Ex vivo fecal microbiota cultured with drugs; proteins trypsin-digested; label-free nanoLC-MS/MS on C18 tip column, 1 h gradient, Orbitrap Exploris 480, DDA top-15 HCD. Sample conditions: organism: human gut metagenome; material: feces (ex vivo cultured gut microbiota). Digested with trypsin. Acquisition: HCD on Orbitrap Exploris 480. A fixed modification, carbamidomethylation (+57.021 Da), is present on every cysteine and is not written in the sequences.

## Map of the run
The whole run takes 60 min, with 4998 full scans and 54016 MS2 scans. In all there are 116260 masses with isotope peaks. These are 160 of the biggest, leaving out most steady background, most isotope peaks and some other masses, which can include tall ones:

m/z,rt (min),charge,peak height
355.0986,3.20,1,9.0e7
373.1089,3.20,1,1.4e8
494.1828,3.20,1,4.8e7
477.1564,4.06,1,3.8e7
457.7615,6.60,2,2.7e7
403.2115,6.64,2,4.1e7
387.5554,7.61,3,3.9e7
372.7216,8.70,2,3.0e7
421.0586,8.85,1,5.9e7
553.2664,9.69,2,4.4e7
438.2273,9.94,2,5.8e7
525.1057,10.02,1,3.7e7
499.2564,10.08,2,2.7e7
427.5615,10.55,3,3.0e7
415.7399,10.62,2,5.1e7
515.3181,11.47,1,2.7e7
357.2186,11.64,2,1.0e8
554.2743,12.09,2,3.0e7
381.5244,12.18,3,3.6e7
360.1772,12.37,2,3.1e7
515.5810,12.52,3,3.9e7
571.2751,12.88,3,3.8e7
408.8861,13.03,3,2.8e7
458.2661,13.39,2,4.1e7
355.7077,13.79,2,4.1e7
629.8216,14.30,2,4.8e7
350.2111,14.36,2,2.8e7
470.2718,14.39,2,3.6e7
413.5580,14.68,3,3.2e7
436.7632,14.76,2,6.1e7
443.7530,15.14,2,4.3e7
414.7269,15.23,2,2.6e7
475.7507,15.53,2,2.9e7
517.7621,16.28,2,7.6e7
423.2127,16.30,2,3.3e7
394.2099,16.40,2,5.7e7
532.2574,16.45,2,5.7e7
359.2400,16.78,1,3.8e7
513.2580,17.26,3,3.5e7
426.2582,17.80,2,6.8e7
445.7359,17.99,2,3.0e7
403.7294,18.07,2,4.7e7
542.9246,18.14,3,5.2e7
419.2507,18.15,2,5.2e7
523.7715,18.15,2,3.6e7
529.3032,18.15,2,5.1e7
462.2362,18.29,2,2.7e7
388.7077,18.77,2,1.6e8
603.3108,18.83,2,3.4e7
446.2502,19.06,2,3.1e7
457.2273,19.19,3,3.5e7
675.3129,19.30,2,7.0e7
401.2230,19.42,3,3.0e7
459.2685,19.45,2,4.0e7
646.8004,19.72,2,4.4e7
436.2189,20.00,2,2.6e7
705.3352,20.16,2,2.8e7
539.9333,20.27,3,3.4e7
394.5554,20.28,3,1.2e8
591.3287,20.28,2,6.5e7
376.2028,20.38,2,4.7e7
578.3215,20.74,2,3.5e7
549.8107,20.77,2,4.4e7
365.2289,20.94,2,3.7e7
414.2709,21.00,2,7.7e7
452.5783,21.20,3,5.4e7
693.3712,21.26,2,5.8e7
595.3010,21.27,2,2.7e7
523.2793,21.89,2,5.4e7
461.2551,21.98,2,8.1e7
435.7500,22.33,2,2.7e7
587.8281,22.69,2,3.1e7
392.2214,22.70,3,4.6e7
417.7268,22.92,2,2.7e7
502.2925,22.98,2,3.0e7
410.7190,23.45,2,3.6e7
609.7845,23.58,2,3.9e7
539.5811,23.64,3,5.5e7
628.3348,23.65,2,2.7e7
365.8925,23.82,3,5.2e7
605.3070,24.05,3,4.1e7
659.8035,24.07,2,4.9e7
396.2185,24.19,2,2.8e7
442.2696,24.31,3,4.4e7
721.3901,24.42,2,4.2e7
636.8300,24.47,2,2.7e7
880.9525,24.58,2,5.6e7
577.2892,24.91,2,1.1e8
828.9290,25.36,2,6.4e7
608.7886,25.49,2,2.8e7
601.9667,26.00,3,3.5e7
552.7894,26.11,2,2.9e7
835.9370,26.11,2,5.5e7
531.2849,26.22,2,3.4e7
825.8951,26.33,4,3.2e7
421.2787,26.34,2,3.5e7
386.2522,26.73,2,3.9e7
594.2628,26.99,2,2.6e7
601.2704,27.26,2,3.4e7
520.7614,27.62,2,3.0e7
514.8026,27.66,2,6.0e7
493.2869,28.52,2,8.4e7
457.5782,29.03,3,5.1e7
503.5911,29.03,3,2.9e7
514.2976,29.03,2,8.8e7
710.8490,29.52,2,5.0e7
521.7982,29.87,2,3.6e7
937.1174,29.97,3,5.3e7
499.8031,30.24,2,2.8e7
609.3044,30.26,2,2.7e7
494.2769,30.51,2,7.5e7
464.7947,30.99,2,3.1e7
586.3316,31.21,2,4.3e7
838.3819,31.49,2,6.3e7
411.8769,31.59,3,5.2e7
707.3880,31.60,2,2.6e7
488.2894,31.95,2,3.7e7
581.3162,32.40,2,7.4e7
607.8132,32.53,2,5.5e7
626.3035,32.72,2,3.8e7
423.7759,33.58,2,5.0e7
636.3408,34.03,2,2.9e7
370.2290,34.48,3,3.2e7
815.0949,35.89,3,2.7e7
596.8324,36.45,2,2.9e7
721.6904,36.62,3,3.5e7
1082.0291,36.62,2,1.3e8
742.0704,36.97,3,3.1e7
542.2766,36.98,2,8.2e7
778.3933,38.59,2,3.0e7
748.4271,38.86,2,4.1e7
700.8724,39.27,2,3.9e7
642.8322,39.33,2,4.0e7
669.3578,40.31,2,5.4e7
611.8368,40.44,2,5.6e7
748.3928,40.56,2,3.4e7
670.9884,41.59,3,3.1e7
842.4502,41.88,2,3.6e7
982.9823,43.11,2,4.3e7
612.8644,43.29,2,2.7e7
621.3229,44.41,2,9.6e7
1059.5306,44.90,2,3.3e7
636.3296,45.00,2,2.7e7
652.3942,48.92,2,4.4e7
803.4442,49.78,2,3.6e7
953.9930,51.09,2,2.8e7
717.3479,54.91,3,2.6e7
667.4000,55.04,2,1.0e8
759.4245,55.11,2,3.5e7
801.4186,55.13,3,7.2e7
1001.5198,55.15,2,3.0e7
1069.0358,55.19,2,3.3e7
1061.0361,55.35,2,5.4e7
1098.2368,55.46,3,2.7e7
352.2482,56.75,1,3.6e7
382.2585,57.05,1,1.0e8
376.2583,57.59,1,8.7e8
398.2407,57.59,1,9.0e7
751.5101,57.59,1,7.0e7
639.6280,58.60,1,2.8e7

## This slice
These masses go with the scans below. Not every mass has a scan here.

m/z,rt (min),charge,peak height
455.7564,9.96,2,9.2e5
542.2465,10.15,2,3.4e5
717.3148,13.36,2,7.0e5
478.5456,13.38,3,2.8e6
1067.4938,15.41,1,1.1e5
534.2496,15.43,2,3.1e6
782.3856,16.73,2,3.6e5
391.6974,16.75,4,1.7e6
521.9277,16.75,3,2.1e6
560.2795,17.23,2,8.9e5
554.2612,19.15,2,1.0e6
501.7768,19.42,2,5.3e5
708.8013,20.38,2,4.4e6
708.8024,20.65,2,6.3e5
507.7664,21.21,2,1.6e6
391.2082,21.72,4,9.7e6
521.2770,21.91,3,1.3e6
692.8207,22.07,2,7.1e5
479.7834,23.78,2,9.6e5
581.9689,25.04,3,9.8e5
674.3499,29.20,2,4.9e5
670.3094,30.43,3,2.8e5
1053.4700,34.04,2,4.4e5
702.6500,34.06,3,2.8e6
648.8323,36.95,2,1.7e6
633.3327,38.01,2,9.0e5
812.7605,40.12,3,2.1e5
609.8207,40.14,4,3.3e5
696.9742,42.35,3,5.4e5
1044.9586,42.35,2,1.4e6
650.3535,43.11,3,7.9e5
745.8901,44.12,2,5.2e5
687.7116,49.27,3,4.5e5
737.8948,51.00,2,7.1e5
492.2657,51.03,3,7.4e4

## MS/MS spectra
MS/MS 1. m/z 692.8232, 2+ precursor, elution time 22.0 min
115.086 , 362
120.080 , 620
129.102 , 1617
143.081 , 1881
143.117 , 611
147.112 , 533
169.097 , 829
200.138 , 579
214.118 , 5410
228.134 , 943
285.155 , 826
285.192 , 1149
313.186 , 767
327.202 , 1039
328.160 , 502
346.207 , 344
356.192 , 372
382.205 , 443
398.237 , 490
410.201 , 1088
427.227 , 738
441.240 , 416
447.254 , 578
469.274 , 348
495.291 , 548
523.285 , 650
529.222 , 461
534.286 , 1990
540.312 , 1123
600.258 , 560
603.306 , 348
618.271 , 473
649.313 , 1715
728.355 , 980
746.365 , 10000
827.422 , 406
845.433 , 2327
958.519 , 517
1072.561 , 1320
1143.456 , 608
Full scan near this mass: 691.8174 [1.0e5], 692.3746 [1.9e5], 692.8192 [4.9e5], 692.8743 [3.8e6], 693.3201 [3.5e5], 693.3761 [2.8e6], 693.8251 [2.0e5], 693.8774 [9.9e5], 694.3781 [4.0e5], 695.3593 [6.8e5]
Peptide: KLYSWNDESDK
ID confidence: toss-up, 60%
Alternatives: n/a
Fragment matches: 129.10 y1-H2O, 1143.46 y9, 147.11 y1
Apparently also in the isolation window: GAAQNIIPSSTGAAK, charge 2, m/z 693.37; its peaks: 328.16 b4, 346.21 y4, 447.25 y5, 534.29 y6

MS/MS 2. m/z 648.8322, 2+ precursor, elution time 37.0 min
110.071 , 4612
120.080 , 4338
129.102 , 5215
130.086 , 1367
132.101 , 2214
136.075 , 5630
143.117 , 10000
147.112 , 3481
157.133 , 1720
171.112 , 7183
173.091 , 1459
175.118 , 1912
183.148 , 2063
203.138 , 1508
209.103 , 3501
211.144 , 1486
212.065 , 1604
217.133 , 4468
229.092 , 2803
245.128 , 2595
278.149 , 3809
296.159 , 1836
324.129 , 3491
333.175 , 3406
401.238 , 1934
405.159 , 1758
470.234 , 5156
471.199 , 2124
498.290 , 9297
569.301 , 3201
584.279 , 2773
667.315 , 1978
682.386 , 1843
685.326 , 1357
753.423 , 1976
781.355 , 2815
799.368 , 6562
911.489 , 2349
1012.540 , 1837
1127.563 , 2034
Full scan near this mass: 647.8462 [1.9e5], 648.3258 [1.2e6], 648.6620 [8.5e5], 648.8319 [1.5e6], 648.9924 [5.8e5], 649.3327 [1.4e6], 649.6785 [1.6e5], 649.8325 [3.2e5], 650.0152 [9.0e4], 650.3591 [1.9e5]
Peptide: AHDFLTNPPTAI
ID confidence: near certain, 99%
Alternatives: n/a
Fragment matches: 498.29 y5, 799.37 b7, 110.07 immonium H, 120.08 immonium F, 278.15 int. PPT-H2O, 209.10 b2, 324.13 b3, 781.36 b7-H2O, 584.28 b5, 132.10 y1, 471.20 b4, 667.32 b6-H2O, 401.24 y4, 296.16 int. PPT, 203.14 y2, 685.33 b6

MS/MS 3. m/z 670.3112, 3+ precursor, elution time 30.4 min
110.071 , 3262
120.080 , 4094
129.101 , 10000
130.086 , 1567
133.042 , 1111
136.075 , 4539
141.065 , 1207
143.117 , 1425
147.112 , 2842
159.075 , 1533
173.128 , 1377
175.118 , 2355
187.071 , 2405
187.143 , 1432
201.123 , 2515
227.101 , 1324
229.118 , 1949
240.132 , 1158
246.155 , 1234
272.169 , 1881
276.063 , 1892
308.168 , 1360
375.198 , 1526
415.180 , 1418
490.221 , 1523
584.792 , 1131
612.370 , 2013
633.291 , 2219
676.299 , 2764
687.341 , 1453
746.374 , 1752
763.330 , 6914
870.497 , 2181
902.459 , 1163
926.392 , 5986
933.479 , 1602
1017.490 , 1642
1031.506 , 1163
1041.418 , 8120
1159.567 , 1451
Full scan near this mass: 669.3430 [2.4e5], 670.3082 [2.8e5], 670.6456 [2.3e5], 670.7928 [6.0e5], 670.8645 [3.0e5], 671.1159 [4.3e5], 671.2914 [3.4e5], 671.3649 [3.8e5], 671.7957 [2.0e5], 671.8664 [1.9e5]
Peptide: CDFNVPMKDGVITNENR
ID confidence: very likely, 90%
Alternatives: n/a
Fragment matches: 120.08 immonium F, 175.12 y1, 633.29 y5, 276.06 b2, 746.37 y6, 1017.49 y9, 687.34 y12^2+, 902.46 y8, 133.04 a1

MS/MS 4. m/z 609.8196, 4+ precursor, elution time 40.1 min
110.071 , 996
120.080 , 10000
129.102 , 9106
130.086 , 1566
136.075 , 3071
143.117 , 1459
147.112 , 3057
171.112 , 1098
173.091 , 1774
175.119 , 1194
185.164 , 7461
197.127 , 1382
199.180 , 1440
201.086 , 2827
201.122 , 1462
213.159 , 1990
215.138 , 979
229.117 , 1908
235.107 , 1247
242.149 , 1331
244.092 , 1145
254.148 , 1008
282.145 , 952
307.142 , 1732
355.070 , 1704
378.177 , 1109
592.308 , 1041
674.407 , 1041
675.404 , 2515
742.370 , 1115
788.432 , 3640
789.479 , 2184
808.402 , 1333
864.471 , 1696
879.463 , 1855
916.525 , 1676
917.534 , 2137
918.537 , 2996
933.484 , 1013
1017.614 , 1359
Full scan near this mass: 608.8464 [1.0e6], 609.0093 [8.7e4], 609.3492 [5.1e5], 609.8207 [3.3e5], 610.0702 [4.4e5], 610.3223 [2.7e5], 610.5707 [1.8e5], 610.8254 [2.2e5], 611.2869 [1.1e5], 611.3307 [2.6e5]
Peptide: LVDDKGNDFFQQLKPVTIACK
ID confidence: very likely, 90%
Alternatives: n/a
Fragment matches: 120.08 immonium F, 129.10 y1-H2O, 185.16 a2, 788.43 y7, 147.11 y1, 213.16 b2, 307.14 y2, 916.53 y8, 130.09 y1-NH3, 742.37 b7, 378.18 y3, 592.31 y5, 933.48 y16^2+

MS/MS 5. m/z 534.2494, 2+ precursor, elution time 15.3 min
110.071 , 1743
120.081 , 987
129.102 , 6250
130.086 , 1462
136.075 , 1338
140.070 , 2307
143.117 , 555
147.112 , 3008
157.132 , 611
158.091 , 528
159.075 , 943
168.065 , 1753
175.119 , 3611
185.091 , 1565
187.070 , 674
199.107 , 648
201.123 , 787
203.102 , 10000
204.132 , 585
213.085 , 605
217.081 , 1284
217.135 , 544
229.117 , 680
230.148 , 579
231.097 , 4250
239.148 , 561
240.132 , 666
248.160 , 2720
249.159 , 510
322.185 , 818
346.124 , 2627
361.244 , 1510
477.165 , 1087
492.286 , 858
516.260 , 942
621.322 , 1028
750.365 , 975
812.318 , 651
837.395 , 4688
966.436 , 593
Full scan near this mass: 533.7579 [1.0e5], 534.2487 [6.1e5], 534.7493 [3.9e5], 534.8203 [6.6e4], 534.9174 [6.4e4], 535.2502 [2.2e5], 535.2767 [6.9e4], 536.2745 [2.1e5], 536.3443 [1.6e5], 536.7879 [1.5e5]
Peptide: TESEEMLTK
ID confidence: near certain, 99%
Alternatives: n/a
Fragment matches: 203.10 a2, 129.10 y1-H2O, 837.40 y7, 231.10 b2, 147.11 y1, 248.16 y2, 346.12 int. ESE, 361.24 y3, 130.09 y1-NH3, 217.08 int. ES, 477.17 int. SEEM, 621.32 y5, 750.37 y6, 492.29 y4, 213.09 b2-H2O, 966.44 y8, 230.15 y2-H2O

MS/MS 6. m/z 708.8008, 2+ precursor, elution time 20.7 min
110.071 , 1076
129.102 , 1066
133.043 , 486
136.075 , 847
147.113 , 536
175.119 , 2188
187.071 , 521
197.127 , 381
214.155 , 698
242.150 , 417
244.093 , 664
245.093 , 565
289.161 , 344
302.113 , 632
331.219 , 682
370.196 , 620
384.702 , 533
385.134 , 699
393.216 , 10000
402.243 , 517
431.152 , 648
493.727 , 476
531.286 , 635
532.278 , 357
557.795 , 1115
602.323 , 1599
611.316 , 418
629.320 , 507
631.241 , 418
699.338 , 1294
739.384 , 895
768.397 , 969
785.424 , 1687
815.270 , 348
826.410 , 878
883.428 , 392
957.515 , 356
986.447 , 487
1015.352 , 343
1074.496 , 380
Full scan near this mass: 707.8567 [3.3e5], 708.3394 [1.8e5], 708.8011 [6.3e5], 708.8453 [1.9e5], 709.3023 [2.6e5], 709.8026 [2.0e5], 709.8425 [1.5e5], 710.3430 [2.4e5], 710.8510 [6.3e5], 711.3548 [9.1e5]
Peptide: FN(-17.03)GECSHAEINR
ID confidence: likely, 75%
Alternatives: n/a
Fragment matches: 175.12 y1, 602.32 y5, 110.07 immonium H, 739.38 y6, 826.41 y7, 431.15 b4, 531.29 y4, 302.11 b3, 370.20 y6^2+, 245.09 b2, 402.24 y3, 986.45 y8, 133.04 immonium C(cam), 493.73 y8^2+, 815.27 b7, 289.16 y2, 1015.35 b9

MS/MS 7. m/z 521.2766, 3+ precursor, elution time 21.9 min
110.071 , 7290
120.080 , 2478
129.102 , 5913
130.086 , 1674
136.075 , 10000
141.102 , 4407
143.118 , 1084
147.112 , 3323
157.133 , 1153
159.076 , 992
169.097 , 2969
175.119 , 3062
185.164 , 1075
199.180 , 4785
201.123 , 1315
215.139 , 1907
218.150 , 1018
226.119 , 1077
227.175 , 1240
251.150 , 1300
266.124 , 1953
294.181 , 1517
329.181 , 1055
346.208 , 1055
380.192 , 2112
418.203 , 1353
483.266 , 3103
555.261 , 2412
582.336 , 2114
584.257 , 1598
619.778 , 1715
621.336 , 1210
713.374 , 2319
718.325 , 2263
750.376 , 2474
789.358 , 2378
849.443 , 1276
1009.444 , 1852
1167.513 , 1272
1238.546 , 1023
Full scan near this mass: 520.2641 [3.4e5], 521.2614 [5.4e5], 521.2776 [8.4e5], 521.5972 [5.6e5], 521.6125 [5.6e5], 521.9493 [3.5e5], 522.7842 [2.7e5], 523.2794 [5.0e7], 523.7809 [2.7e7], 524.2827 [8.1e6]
Peptide: LEHLQEVMVHQAK
ID confidence: near certain, 99%
Alternatives: n/a
Fragment matches: 110.07 immonium H, 129.10 y1-H2O, 147.11 y1, 483.27 y4, 750.38 b6, 713.37 y6, 582.34 y5, 380.19 b3, 215.14 a2, 130.09 y1-NH3, 201.12 y2-NH3, 849.44 b7, 621.34 b5, 346.21 y3, 329.18 y3-NH3, 218.15 y2
Apparently also in the isolation window: LIPAGTGYAYHQDR, charge 3, m/z 521.26; its peaks: 175.12 y1, 227.18 b2, 418.20 y3, 555.26 y4, 718.33 y5, 789.36 y6, 1009.44 y8, 1167.51 y10, 1238.55 y11

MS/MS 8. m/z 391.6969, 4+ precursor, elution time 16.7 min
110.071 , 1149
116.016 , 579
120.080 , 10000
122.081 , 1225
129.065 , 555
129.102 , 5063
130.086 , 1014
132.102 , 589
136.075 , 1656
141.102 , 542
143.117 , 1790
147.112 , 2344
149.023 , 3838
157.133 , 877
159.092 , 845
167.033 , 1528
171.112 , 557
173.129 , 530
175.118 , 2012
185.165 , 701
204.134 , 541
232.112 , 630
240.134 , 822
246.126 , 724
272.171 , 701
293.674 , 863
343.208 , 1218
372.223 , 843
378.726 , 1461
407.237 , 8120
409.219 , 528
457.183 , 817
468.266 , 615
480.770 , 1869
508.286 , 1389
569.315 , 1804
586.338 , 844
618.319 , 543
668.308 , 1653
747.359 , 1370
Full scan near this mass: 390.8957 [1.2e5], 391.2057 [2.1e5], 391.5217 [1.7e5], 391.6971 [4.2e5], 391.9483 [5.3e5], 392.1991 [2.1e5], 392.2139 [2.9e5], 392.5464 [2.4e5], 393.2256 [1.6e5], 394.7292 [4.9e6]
Peptide: EKGCEFGAVTGRPR
ID confidence: near certain, 99%
Alternatives: n/a
Fragment matches: 120.08 immonium F, 407.24 y8^2+, 175.12 y1, 480.77 y9^2+, 569.32 y5-NH3, 143.12 int. AV-CO, 378.73 y7^2+, 343.21 y6^2+, 293.67 y5^2+, 586.34 y5, 240.13 b2-H2O, 457.18 b4-H2O, 272.17 y2, 468.27 y4-NH3, 171.11 int. AV, 129.07 int. GA

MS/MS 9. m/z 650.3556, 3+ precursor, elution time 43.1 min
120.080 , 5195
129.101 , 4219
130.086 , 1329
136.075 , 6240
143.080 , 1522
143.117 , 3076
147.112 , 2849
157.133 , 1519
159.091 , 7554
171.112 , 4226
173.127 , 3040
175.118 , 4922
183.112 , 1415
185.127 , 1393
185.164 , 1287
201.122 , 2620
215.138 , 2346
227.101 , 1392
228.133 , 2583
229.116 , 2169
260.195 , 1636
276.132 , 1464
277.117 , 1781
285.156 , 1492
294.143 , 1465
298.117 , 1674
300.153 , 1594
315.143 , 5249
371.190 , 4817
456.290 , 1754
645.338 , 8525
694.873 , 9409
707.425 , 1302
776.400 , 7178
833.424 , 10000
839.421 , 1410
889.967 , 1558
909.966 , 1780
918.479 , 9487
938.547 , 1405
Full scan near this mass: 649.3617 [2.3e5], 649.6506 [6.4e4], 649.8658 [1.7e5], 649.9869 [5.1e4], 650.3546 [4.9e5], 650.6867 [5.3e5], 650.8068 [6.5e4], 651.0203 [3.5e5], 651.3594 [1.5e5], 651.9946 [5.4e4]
Peptide: IGLNYVSCSPFRVPIAR
ID confidence: near certain, 99%
Alternatives: n/a
Fragment matches: 833.42 y14^2+, 918.48 y16^2+, 694.87 y12^2+, 645.34 y11^2+, 776.40 y13^2+, 136.08 immonium Y, 120.08 immonium F, 175.12 y1, 171.11 b2, 143.12 a2, 228.13 int. LN, 909.97 y16-NH3^2+, 456.29 y4, 889.97 y15^2+, 157.13 int. IA-CO, 285.16 int. GLN, 938.55 y8-NH3, 185.13 int. IA

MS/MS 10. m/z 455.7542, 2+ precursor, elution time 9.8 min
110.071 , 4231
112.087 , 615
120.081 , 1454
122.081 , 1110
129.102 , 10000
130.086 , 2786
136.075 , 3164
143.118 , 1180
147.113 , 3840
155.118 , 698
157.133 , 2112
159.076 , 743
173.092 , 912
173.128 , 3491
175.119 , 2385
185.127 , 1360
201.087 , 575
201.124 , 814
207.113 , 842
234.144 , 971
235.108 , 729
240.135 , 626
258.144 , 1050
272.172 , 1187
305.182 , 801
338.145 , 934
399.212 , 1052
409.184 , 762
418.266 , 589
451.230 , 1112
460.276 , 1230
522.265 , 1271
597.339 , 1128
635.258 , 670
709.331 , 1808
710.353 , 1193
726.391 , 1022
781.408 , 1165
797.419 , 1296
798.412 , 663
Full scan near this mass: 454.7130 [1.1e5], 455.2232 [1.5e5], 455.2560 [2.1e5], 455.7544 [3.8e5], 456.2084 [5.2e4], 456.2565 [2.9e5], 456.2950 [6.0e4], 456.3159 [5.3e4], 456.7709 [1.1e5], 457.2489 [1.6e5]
Peptide: LAEHALEK
ID confidence: likely, 70%
Alternatives: LAEHAIEK, long shot, 25%
These differ only by I and L, which have the same mass.
Fragment matches (top candidate): 129.10 y1-H2O, 110.07 immonium H, 147.11 y1, 130.09 y1-NH3, 157.13 a2, 185.13 b2, 797.42 y7, 522.27 b5, 460.28 y4, 597.34 y5, 451.23 b4, 399.21 y7^2+, 258.14 y2-H2O, 726.39 y6, 338.15 int. AEH, 409.18 int. AEHA

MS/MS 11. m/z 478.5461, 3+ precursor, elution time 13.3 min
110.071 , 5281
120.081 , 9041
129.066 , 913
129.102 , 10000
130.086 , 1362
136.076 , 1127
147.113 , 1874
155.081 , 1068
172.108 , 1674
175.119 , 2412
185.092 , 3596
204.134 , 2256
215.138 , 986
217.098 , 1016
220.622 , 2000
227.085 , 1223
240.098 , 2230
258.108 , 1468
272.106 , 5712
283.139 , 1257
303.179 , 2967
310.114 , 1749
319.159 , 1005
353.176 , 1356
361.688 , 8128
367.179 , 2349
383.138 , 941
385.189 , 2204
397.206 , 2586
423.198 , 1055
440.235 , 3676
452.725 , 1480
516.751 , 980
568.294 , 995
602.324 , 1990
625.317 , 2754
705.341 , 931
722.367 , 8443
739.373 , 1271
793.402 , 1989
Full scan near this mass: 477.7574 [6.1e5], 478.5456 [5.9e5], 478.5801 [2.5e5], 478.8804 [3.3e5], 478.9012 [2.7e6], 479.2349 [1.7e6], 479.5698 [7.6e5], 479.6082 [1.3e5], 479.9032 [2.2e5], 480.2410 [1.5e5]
Peptide: FNGECSHAEINR
ID confidence: very likely, 90%
Alternatives: n/a
Fragment matches: 120.08 immonium F, 722.37 y6-NH3, 361.69 y6-NH3^2+, 110.07 immonium H, 175.12 y1, 602.32 y5, 739.37 y6

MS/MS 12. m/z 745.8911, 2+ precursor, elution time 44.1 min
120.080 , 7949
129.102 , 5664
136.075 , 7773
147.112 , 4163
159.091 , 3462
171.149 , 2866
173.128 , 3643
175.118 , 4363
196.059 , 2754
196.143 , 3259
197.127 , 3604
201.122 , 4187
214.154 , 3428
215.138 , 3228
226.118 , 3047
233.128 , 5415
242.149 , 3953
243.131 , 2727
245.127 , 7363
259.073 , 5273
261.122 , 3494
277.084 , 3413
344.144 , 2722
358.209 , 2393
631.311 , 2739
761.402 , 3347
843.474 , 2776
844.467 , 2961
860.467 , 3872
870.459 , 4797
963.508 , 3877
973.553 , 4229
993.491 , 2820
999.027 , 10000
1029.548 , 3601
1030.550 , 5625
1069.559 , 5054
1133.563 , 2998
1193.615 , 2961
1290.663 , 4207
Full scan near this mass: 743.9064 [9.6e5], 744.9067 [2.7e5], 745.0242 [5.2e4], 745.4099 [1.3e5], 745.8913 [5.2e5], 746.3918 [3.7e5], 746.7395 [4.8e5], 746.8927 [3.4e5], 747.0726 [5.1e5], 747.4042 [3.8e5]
Peptide: EM(+15.99)LQLVDVLASEK
ID confidence: very likely, 90%
Alternatives: n/a
Fragment matches: 129.10 y1-H2O, 259.07 b2-H2O, 973.55 y9, 147.11 y1, 860.47 y8, 277.08 b2, 761.40 y7, 631.31 b5

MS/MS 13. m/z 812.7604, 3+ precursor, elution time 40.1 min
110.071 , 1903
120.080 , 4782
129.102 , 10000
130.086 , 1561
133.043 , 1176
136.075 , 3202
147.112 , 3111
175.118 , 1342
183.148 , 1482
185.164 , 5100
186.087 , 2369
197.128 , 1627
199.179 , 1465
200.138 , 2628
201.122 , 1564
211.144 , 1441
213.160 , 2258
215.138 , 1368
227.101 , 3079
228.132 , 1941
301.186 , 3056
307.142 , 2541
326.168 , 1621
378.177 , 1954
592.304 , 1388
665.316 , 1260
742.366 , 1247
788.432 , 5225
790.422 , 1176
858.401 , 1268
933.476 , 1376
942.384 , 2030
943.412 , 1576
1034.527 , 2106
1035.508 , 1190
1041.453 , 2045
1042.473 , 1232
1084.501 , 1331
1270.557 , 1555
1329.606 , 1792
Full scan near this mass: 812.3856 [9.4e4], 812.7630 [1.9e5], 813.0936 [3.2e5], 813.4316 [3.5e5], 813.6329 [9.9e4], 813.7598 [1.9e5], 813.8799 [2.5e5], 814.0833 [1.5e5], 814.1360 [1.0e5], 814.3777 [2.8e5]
The same neutral mass as scan 4, at another charge and at about the same time. Recurring here: scan 4's b2, b7, y1, y2, y3, y5, y7 and y16^2+.
Peptide: LVDDKGNDFFQQLKPVTIACK
ID confidence: very likely, 90%
Alternatives: n/a
Fragment matches: 129.10 y1-H2O, 788.43 y7, 185.16 a2, 120.08 immonium F, 147.11 y1, 307.14 y2, 213.16 b2, 378.18 y3, 130.09 y1-NH3, 592.30 y5, 933.48 y16^2+, 742.37 b7, 133.04 immonium C(cam), 790.42 y13^2+

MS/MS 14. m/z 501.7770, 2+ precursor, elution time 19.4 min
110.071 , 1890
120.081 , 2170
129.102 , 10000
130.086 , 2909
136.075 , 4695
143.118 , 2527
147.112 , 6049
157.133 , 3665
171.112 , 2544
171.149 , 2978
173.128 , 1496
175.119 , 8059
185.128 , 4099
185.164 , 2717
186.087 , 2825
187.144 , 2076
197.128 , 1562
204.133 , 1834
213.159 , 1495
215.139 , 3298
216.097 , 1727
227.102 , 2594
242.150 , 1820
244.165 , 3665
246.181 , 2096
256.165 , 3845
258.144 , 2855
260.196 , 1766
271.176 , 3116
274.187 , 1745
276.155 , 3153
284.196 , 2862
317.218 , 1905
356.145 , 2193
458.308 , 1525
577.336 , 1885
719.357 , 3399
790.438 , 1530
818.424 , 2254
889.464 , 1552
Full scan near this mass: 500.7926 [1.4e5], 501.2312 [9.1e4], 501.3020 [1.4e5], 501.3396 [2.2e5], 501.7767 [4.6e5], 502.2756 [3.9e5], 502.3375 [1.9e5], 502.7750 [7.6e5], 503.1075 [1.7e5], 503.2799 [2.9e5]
Peptide: LAVSGEEGLK
ID confidence: near certain, 99%
Alternatives: n/a
Fragment matches: 129.10 y1-H2O, 147.11 y1, 185.13 b2, 157.13 a2, 719.36 y7, 130.09 y1-NH3, 284.20 b3, 258.14 int. AVS, 818.42 y8, 317.22 y3, 260.20 y2, 889.46 y9

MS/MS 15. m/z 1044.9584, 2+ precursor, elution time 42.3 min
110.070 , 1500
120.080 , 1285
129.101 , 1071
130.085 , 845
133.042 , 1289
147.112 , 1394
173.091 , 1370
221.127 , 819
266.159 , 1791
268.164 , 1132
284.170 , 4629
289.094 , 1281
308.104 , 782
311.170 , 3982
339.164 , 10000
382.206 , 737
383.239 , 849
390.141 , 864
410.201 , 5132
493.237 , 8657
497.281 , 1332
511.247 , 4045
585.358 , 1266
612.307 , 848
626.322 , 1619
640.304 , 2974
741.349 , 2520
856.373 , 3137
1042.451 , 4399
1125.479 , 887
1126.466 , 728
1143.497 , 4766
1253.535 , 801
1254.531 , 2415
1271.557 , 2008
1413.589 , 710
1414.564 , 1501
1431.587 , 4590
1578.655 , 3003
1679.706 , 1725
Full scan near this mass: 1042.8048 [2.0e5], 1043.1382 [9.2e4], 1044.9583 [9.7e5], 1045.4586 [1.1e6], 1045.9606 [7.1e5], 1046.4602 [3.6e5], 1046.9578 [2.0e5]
Peptide: (-17.03)-QNLATFCQTWDDENVHK
ID confidence: near certain, 99%
Alternatives: n/a
Fragment matches: 339.16 b3, 493.24 b5-H2O, 410.20 b4, 1143.50 y9, 284.17 y2, 1431.59 y11, 1042.45 y8, 511.25 b5, 311.17 a3, 856.37 y7, 1578.66 y12, 640.30 b6-H2O, 741.35 y6, 1254.53 y10-NH3, 1271.56 y10, 266.16 y2-H2O, 1679.71 y13, 626.32 y5, 1414.56 y11-NH3, 110.07 immonium H, 147.11 y1, 173.09 int. AT, 497.28 y4, 133.04 immonium C(cam), 120.08 immonium F, 289.09 int. CQ, 129.10 y1-H2O, 1125.48 y9-H2O, 390.14 int. CQT, 383.24 y3, 130.09 y1-NH3, 1253.54 y10-H2O, 308.10 int. FC, 382.21 a4, 1126.47 y9-NH3

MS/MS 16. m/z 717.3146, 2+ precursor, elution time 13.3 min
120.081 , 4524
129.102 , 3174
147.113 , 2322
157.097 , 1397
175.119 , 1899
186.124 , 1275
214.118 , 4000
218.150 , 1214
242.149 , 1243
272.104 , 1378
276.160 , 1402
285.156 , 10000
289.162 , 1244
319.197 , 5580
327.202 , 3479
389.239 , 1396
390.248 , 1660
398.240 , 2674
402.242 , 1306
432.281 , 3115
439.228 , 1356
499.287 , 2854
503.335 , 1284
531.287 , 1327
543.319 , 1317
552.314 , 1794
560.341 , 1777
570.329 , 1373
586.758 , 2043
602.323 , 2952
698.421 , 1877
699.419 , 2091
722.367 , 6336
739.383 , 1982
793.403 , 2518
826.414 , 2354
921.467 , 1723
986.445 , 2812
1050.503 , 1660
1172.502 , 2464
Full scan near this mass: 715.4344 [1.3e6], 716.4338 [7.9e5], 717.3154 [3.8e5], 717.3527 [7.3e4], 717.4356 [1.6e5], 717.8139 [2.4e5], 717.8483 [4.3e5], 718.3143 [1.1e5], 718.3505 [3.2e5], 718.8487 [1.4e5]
The same neutral mass as scan 11, in a different charge state and at about the same time. Recurring here: scan 11's y1, y5 and y6.
Peptide: FNGECSHAEINR
ID confidence: near certain, 99%
Alternatives: n/a
Fragment matches: 120.08 immonium F, 602.32 y5, 986.45 y8, 1172.50 y10, 826.41 y7, 586.76 y10^2+, 739.38 y6, 175.12 y1, 531.29 y4, 402.24 y3, 289.16 y2

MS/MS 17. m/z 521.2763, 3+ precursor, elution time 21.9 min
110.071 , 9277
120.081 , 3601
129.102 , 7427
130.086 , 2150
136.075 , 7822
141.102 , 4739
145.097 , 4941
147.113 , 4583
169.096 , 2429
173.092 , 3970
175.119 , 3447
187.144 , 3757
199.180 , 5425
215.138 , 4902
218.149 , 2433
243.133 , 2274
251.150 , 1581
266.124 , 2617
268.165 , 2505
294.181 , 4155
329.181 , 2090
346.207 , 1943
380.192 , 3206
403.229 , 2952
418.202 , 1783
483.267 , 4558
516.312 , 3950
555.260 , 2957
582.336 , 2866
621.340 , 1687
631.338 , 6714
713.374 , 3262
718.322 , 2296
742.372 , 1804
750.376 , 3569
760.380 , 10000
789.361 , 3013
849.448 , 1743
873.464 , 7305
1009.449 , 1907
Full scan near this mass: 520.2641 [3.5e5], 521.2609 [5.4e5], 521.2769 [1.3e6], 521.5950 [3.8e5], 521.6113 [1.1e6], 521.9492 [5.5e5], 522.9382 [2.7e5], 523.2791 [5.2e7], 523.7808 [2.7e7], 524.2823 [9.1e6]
Same precursor as scan 7 and at about the same time. Shared peaks include scan 7's b6, b7, y1, y2, y3, y4, y5 and y6.
Peptide: LEHLQEVMVHQAK
ID confidence: near certain, 99%
Alternatives: n/a
Fragment matches: 110.07 immonium H, 129.10 y1-H2O, 215.14 a2, 147.11 y1, 483.27 y4, 750.38 b6, 713.37 y6, 380.19 b3, 582.34 y5, 218.15 y2, 243.13 b2, 130.09 y1-NH3, 329.18 y3-NH3, 346.21 y3, 849.45 b7, 621.34 b5
Apparently also in the isolation window: LIPAGTGYAYHQDR, charge 3, m/z 521.26; its peaks: 175.12 y1, 418.20 y3, 555.26 y4, 718.32 y5, 789.36 y6, 1009.45 y8

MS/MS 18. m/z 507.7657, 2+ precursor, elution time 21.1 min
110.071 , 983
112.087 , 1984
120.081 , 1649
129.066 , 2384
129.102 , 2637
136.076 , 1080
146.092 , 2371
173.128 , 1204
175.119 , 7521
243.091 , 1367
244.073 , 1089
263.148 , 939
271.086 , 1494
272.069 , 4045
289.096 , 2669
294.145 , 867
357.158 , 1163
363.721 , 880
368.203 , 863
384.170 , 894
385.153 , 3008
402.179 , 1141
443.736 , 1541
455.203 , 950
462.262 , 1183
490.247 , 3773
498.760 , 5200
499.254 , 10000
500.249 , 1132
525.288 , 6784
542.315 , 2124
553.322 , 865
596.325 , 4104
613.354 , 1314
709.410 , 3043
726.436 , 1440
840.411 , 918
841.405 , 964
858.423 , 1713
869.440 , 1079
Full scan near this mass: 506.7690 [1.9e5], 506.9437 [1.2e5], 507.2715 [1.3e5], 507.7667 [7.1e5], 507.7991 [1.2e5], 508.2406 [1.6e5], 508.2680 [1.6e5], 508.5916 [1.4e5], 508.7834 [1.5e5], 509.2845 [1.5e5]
Peptide: QCLAPNRR
ID confidence: near certain, 99%
Alternatives: n/a
Fragment matches: 499.25 parent-NH3^2+, 175.12 y1, 525.29 y4-NH3, 498.76 parent-H2O^2+, 596.33 y5-NH3, 272.07 b2-NH3, 709.41 y6-NH3, 385.15 b3-NH3, 289.10 b2, 542.32 y4, 112.09 immonium R-NH3, 443.74 y7^2+, 271.09 b2-H2O, 726.44 y6, 613.35 y5, 402.18 b3, 869.44 y7-NH3, 455.20 b4-H2O, 263.15 y4-NH3^2+, 840.41 b7, 384.17 b3-H2O, 363.72 y6^2+, 368.20 int. PNR

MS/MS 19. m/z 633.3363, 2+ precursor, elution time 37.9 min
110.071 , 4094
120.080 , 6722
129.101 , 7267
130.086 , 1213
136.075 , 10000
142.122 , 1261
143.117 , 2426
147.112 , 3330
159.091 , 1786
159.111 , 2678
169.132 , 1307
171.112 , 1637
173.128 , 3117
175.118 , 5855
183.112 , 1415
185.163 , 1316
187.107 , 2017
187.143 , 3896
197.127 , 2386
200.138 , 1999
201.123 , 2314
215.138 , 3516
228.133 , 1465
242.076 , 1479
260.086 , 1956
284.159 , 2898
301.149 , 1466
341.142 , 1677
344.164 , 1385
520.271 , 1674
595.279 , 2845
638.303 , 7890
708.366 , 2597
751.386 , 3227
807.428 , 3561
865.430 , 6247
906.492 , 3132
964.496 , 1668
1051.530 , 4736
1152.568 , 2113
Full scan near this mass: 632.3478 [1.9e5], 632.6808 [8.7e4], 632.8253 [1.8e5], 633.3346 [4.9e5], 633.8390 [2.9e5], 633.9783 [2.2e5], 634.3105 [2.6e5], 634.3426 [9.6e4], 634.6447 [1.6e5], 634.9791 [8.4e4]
Peptide: ITSVNIGGMAFR
ID confidence: near certain, 99%
Alternatives: n/a
Fragment matches: 638.30 y6, 120.08 immonium F, 865.43 y8, 175.12 y1, 1051.53 y10, 187.14 a2, 215.14 b2, 751.39 y7, 284.16 b3-H2O, 159.11 int. SV-CO, 143.12 int. IG-CO, 197.13 b2-H2O, 1152.57 y11, 187.11 int. SV, 200.14 int. NI-CO, 964.50 y9, 171.11 int. IG, 301.15 int. SVN, 228.13 int. NI
Apparently also in the isolation window: DGSVVVLGFTDR, charge 2, m/z 632.83; its peaks: 260.09 b3, 595.28 y5, 708.37 y6, 807.43 y7, 906.49 y8

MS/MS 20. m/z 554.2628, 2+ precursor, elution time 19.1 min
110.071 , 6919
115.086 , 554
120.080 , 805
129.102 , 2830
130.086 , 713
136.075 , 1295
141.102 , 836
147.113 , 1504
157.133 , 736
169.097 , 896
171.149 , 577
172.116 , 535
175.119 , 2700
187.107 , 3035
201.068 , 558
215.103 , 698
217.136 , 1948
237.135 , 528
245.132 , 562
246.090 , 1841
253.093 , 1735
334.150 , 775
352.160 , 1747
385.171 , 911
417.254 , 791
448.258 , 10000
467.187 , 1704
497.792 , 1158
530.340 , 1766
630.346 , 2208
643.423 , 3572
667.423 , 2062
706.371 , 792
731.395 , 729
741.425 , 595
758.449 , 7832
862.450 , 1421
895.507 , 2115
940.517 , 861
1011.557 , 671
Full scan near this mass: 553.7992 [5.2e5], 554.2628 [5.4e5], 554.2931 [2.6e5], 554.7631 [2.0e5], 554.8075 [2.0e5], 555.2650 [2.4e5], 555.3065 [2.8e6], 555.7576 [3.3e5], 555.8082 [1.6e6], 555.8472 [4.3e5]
Peptide: MNMTPSEAVK
ID confidence: very likely, 90%
Alternatives: n/a
Fragment matches: 129.10 y1-H2O, 630.35 y6, 246.09 b2, 147.11 y1, 731.40 y7, 130.09 y1-NH3

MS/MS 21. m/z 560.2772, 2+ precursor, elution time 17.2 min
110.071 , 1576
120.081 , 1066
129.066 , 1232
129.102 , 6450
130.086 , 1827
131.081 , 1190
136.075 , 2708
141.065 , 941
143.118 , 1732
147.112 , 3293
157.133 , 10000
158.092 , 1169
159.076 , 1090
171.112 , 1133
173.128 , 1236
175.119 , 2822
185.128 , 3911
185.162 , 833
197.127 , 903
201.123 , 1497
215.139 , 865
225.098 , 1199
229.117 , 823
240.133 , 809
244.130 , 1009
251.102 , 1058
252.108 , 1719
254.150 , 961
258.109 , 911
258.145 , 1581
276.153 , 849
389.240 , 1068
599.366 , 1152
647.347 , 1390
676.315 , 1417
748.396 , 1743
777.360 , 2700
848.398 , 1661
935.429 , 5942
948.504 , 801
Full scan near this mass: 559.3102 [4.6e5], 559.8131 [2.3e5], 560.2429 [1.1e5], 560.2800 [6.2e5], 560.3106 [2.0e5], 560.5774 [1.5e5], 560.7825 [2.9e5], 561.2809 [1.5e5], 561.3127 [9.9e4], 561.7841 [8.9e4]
Peptide: ALSATDGDLEK
ID confidence: near certain, 98%
Alternatives: n/a
Fragment matches: 157.13 a2, 129.10 y1-H2O, 935.43 y9, 185.13 b2, 147.11 y1, 777.36 y7, 130.09 y1-NH3, 848.40 y8, 258.15 y2-H2O, 201.12 int. LS, 676.32 y6, 173.13 int. LS-CO, 131.08 int. SA-CO, 159.08 int. SA, 389.24 y3, 254.15 b3-H2O, 141.07 int. SA-H2O, 276.15 y2, 229.12 int. DL

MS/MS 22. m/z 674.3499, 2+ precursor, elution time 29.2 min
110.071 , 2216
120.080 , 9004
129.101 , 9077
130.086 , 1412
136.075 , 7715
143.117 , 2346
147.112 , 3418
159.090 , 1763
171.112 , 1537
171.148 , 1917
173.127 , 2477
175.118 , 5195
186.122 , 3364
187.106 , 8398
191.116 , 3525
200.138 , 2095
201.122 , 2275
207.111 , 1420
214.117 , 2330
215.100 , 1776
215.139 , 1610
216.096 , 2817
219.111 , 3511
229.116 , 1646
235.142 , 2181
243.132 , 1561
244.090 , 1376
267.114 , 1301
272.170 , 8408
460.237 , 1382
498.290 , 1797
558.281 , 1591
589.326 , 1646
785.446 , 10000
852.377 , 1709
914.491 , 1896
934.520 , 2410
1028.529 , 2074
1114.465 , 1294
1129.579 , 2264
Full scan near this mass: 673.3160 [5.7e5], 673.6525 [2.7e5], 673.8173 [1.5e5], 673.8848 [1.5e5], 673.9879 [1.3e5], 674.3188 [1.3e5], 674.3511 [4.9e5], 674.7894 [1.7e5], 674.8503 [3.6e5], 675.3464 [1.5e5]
Peptide: AFTNEPVTAELR
ID confidence: near certain, 99%
Alternatives: n/a
Fragment matches: 785.45 y7, 120.08 immonium F, 175.12 y1, 191.12 a2, 219.11 b2, 1129.58 y10, 1028.53 y9, 914.49 y8, 589.33 y5

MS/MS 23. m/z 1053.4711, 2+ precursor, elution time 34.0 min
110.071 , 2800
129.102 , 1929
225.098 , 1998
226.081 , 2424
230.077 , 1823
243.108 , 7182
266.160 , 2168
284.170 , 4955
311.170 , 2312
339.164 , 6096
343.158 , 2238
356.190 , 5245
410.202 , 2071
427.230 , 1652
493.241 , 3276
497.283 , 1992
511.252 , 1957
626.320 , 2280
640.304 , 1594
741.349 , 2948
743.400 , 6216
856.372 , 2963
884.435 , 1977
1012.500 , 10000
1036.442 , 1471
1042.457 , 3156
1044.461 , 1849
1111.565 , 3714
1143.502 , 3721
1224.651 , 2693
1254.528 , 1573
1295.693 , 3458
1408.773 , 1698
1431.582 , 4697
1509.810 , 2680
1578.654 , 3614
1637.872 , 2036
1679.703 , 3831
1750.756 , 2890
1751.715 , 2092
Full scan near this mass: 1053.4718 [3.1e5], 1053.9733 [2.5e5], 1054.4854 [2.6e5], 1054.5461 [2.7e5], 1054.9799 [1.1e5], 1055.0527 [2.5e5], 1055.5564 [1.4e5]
Compared with scan 15, the neutral mass is about 17.03 Da heavier. Recurring here: that scan's y5, y6, y7, y8, y9, y11, y12 and y13. Moved by the same mass: that scan's b3 to 356.19, b4 to 427.23.
Peptide: QNLATFCQTWDDENVHK
ID confidence: near certain, 99%
Alternatives: n/a
Fragment matches: 243.11 b2, 339.16 b3-NH3, 356.19 b3, 284.17 y2, 1431.58 y11, 1679.70 y13, 1143.50 y9, 1578.65 y12, 1042.46 y8, 856.37 y7, 741.35 y6, 1750.76 y14, 110.07 immonium H, 226.08 b2-NH3, 626.32 y5, 343.16 int. ENV, 266.16 y2-H2O, 410.20 b4-NH3, 225.10 b2-H2O, 497.28 y4, 511.25 b5-NH3, 129.10 y1-H2O, 1044.46 parent-H2O^2+, 427.23 b4, 1254.53 y10-NH3

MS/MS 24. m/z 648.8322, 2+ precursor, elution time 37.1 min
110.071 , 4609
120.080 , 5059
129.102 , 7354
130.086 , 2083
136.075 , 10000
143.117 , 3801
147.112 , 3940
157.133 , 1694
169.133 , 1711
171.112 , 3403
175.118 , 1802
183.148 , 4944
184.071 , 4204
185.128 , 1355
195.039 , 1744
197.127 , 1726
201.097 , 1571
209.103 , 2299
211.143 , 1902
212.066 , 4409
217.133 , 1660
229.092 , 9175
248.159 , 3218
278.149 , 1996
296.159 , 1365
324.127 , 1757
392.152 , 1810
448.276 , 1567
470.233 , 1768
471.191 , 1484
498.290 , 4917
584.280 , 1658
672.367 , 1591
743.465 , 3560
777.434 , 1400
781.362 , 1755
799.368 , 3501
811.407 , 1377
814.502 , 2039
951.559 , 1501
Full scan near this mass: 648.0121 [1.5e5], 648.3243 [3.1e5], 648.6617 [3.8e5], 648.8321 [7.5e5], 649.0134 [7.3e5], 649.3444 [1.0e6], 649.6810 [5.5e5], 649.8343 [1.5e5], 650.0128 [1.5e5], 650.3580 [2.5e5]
Same precursor as scan 2 and at about the same time. Shared peaks include that scan's b2, b3, b4, b5, b7 and y5.
Peptide: AHDFLTNPPTAI
ID confidence: very likely, 85%
Alternatives: n/a
Fragment matches: 120.08 immonium F, 498.29 y5, 110.07 immonium H, 799.37 b7, 209.10 b2, 278.15 int. PPT-H2O, 324.13 b3, 781.36 b7-H2O, 584.28 b5, 471.19 b4, 296.16 int. PPT, 185.13 y2-H2O

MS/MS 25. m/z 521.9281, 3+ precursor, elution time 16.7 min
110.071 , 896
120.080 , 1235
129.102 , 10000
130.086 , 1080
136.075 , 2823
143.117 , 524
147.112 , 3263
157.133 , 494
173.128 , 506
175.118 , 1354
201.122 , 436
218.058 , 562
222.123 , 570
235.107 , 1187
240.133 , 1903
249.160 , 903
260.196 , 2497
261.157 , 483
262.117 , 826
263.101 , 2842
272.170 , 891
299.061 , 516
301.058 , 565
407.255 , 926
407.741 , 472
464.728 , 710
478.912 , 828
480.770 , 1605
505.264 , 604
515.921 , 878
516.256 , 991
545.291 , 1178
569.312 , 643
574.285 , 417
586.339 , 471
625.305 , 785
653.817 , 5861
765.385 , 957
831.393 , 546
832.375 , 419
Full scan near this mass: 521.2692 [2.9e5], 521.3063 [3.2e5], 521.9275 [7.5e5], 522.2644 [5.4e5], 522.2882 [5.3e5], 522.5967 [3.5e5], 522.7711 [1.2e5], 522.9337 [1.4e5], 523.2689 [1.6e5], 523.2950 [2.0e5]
Same neutral mass as scan 8, at another charge and at about the same time. The peaks in common include that scan's y1, y2, y5 and y9^2+.
Peptide: EKGCEFGAVTGRPR
ID confidence: near certain, 99%
Alternatives: n/a
Fragment matches: 653.82 y12^2+, 240.13 b2-H2O, 480.77 y9^2+, 175.12 y1, 120.08 immonium F, 545.29 y10^2+, 516.26 parent-H2O^3+ M+1, 272.17 y2, 515.92 parent-H2O^3+, 478.91 y13^3+, 625.31 y11^2+, 569.31 y5-NH3, 586.34 y5

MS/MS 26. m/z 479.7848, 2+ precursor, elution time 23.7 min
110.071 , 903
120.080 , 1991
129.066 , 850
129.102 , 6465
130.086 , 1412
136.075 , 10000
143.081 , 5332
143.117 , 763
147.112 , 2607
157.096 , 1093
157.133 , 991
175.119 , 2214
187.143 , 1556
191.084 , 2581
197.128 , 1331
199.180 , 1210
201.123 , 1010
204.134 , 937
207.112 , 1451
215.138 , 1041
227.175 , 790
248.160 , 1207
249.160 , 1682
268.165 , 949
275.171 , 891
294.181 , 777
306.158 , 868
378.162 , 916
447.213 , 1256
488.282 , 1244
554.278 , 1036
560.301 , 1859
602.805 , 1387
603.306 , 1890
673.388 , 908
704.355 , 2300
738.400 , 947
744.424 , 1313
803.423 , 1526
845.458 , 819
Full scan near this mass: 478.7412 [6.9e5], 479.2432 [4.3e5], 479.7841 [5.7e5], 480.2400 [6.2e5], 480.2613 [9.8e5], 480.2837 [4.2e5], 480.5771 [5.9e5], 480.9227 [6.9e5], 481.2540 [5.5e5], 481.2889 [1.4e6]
Peptide: LTALIGDAGK
ID confidence: near certain, 99%
Alternatives: n/a
Fragment matches: 129.10 y1-H2O, 147.11 y1, 560.30 y6, 187.14 a2, 130.09 y1-NH3, 197.13 b2-H2O, 744.42 y8, 447.21 y5, 215.14 b2, 268.17 b3-H2O, 204.13 y2, 673.39 y7, 275.17 y3

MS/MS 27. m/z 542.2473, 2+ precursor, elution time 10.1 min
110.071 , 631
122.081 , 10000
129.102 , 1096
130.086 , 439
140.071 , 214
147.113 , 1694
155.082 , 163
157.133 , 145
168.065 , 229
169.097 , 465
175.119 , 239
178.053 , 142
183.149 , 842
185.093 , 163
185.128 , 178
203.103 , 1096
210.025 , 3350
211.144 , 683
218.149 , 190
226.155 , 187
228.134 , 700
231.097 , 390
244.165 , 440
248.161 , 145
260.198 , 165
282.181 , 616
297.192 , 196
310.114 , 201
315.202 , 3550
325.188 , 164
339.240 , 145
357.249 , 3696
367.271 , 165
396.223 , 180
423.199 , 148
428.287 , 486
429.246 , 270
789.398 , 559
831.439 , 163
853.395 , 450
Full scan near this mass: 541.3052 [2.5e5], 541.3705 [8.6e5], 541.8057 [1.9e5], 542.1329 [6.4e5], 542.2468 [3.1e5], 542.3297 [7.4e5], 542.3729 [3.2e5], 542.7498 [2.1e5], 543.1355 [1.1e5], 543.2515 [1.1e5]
Compared with scan 5, this peptide measures about 16.00 Da heavier. The peaks in common include scan 5's b2, y1 and y2. Moved by the same mass: that scan's y7 to 853.40.
Peptide: TESEEM(+15.99)LTK
ID confidence: very likely, 90%
Alternatives: n/a
Fragment matches: 147.11 y1, 203.10 a2, 129.10 y1-H2O, 789.40 y7-CH4SO, 853.40 y7, 130.09 y1-NH3, 231.10 b2, 248.16 y2

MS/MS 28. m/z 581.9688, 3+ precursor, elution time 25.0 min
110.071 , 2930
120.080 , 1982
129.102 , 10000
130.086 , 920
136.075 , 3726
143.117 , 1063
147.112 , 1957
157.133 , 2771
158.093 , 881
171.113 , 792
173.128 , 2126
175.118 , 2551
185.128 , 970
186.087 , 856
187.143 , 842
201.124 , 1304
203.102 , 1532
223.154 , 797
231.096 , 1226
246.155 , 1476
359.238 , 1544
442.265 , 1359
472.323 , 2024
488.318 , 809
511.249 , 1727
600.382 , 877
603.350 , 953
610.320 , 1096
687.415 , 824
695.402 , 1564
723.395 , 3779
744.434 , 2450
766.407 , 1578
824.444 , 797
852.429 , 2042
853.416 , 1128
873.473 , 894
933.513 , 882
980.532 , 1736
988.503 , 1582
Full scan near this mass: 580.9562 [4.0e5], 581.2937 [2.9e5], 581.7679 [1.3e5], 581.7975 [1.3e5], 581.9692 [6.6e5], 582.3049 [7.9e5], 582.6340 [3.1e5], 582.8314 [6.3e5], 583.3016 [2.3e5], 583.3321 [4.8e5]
Peptide: EGKVDVQDEGSQLIAR
ID confidence: near certain, 99%
Alternatives: n/a
Fragment matches: 175.12 y1, 744.43 y7, 472.32 y4, 511.25 b5-H2O, 988.50 y9, 359.24 y3, 246.16 y2, 442.27 int. KVDV, 610.32 b6-H2O, 873.47 y8, 158.09 y1-NH3, 600.38 y5, 687.42 y6

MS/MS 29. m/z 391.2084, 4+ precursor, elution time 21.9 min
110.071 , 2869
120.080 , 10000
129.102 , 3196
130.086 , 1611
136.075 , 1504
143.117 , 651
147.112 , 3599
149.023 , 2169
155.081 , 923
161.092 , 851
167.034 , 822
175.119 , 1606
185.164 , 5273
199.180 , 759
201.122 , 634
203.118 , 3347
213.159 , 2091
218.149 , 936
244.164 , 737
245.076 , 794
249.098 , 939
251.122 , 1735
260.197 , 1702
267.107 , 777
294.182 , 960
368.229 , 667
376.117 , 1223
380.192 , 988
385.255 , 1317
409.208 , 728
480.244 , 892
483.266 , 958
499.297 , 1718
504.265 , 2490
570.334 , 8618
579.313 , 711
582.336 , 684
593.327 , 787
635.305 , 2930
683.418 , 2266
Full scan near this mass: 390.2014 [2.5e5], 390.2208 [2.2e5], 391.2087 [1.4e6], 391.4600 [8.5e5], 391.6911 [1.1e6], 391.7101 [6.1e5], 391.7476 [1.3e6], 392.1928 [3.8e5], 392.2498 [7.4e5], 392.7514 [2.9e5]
Same neutral mass as scan 17, at another charge and at about the same time. The peaks in common include that scan's b3, y1, y2, y4 and y5.
Peptide: LEHLQEVMVHQAK
ID confidence: very likely, 90%
Alternatives: n/a
Fragment matches: 147.11 y1, 129.10 y1-H2O, 110.07 immonium H, 130.09 y1-NH3, 380.19 b3, 483.27 y4, 218.15 y2, 582.34 y5, 201.12 y2-NH3

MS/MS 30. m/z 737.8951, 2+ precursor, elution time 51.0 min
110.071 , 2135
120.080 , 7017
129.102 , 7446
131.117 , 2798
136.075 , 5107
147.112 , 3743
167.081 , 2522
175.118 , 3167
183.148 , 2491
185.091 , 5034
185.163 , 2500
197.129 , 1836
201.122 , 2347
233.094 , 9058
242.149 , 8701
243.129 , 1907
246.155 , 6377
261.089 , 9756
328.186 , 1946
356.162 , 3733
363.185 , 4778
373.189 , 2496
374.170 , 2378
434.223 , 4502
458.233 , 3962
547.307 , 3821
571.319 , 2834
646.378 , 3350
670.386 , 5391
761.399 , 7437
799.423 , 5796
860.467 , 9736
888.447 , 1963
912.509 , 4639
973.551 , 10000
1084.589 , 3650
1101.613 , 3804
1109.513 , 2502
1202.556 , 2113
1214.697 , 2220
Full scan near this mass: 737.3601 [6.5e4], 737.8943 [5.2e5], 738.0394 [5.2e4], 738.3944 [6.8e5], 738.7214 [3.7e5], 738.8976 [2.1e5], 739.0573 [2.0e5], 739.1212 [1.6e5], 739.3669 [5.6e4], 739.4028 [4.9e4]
Relative to scan 12, the neutral mass is about 15.99 Da lighter. Shared peaks include that scan's y1, y7, y8 and y9. Moved by the same mass: scan 12's b2 to 261.09.
Peptide: EMLQLVDVLASEK
ID confidence: near certain, 99%
Alternatives: n/a
Fragment matches: 973.55 y9, 261.09 b2, 860.47 y8, 233.09 a2, 242.15 int. LQ, 129.10 y1-H2O, 761.40 y7, 363.19 y3, 434.22 y4, 547.31 y5, 1101.61 y10, 147.11 y1, 356.16 b3-H2O, 1084.59 y10-NH3, 646.38 y6, 373.19 int. MLQ, 374.17 b3, 1214.70 y11, 328.19 int. LVD
Apparently also in the isolation window: AKEDLIEMSGQVLEVLPDAR, charge 3, m/z 738.39; its peaks: 175.12 y1, 246.16 y2, 458.23 y4, 571.32 y5, 670.39 y6, 799.42 y7, 912.51 y8

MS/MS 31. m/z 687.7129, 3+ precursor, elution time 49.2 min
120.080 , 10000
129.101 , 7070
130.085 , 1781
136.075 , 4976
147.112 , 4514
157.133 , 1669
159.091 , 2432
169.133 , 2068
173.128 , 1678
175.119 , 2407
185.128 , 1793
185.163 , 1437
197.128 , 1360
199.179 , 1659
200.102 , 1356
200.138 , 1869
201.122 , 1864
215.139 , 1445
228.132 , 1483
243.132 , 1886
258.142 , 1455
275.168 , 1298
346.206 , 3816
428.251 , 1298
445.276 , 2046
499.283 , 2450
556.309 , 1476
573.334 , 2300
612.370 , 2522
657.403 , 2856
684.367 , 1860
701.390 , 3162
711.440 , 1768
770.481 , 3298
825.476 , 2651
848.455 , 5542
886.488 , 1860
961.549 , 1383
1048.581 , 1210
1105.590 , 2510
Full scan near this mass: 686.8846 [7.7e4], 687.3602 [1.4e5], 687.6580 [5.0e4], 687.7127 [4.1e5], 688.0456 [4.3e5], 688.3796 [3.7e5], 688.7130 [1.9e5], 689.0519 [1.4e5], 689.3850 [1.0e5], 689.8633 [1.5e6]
Peptide: ADKIAIVNMGSLFQQVAQK
ID confidence: near certain, 99%
Alternatives: n/a
Fragment matches: 120.08 immonium F, 129.10 y1-H2O, 848.46 y7, 147.11 y1, 346.21 y3, 701.39 y6, 825.48 b8, 612.37 b6, 1105.59 y10, 499.28 b5, 573.33 y5, 445.28 y4, 200.14 int. QV-CO, 201.12 int. SL, 684.37 y6-NH3, 185.13 int. IA, 130.09 y1-NH3, 711.44 b7, 173.13 int. SL-CO, 157.13 int. IA-CO, 228.13 int. QV, 556.31 y5-NH3, 258.14 y2-NH3, 961.55 y8, 200.10 int. AQ, 275.17 y2, 428.25 b4, 1048.58 y9

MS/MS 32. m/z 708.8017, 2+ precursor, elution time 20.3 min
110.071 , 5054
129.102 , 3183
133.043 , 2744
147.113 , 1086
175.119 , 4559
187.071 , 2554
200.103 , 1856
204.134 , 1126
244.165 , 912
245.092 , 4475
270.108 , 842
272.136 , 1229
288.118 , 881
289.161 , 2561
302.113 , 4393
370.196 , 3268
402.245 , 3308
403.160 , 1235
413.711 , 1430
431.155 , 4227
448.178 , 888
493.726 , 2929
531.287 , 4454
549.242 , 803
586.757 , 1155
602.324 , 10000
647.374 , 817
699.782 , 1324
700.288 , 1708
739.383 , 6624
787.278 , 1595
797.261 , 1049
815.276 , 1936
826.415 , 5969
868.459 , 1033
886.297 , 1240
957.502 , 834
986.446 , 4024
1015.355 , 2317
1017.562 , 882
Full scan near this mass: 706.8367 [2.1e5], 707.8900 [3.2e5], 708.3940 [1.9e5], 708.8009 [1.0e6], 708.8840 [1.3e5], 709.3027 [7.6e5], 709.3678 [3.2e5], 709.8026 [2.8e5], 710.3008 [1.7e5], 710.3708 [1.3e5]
Relative to scan 16, this peptide measures about 17.03 Da lighter. The peaks in common include that scan's y2, y3, y4, y5, y6, y7, y8 and y10^2+.
Peptide: FN(-17.03)GECSHAEINR
ID confidence: likely, 75%
Alternatives: n/a
Fragment matches: 602.32 y5, 739.38 y6, 826.42 y7, 110.07 immonium H, 175.12 y1, 245.09 b2, 531.29 y4, 302.11 b3, 431.16 b4, 986.45 y8, 402.25 y3, 370.20 y6^2+, 493.73 y8^2+, 133.04 immonium C(cam), 289.16 y2, 187.07 int. GE, 1015.36 b9, 815.28 b7, 700.29 parent-NH3^2+, 787.28 a7, 413.71 y7^2+, 403.16 a4, 272.14 y2-NH3, 586.76 y10^2+, 797.26 b7-H2O, 549.24 y9-H2O^2+

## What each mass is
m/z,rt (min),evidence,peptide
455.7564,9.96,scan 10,LAEHALEK (I or L uncertain)
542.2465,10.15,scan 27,TESEEM(+15.99)LTK
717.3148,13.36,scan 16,FNGECSHAEINR
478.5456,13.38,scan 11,FNGECSHAEINR
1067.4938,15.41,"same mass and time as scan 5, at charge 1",TESEEMLTK
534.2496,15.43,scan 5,TESEEMLTK
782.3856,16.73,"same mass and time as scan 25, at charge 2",EKGCEFGAVTGRPR
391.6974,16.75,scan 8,EKGCEFGAVTGRPR
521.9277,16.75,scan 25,EKGCEFGAVTGRPR
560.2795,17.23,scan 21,ALSATDGDLEK
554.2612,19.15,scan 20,MNMTPSEAVK
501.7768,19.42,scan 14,LAVSGEEGLK
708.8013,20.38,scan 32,FN(-17.03)GECSHAEINR (uncertain)
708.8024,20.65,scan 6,FN(-17.03)GECSHAEINR (uncertain)
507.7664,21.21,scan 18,QCLAPNRR
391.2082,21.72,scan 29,LEHLQEVMVHQAK
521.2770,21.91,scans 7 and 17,LEHLQEVMVHQAK
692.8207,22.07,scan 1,KLYSWNDESDK (uncertain)
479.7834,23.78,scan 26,LTALIGDAGK
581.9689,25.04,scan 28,EGKVDVQDEGSQLIAR
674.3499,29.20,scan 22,AFTNEPVTAELR
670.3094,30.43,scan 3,CDFNVPMKDGVITNENR
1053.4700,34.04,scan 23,QNLATFCQTWDDENVHK
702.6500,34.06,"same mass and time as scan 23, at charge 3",QNLATFCQTWDDENVHK
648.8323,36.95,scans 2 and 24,AHDFLTNPPTAI
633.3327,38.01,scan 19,ITSVNIGGMAFR
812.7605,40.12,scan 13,LVDDKGNDFFQQLKPVTIACK
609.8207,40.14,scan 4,LVDDKGNDFFQQLKPVTIACK
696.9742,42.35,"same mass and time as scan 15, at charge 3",(-17.03)-QNLATFCQTWDDENVHK
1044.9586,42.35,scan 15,(-17.03)-QNLATFCQTWDDENVHK
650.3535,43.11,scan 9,IGLNYVSCSPFRVPIAR
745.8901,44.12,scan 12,EM(+15.99)LQLVDVLASEK
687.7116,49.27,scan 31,ADKIAIVNMGSLFQQVAQK
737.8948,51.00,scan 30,EMLQLVDVLASEK
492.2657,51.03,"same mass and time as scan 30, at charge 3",EMLQLVDVLASEK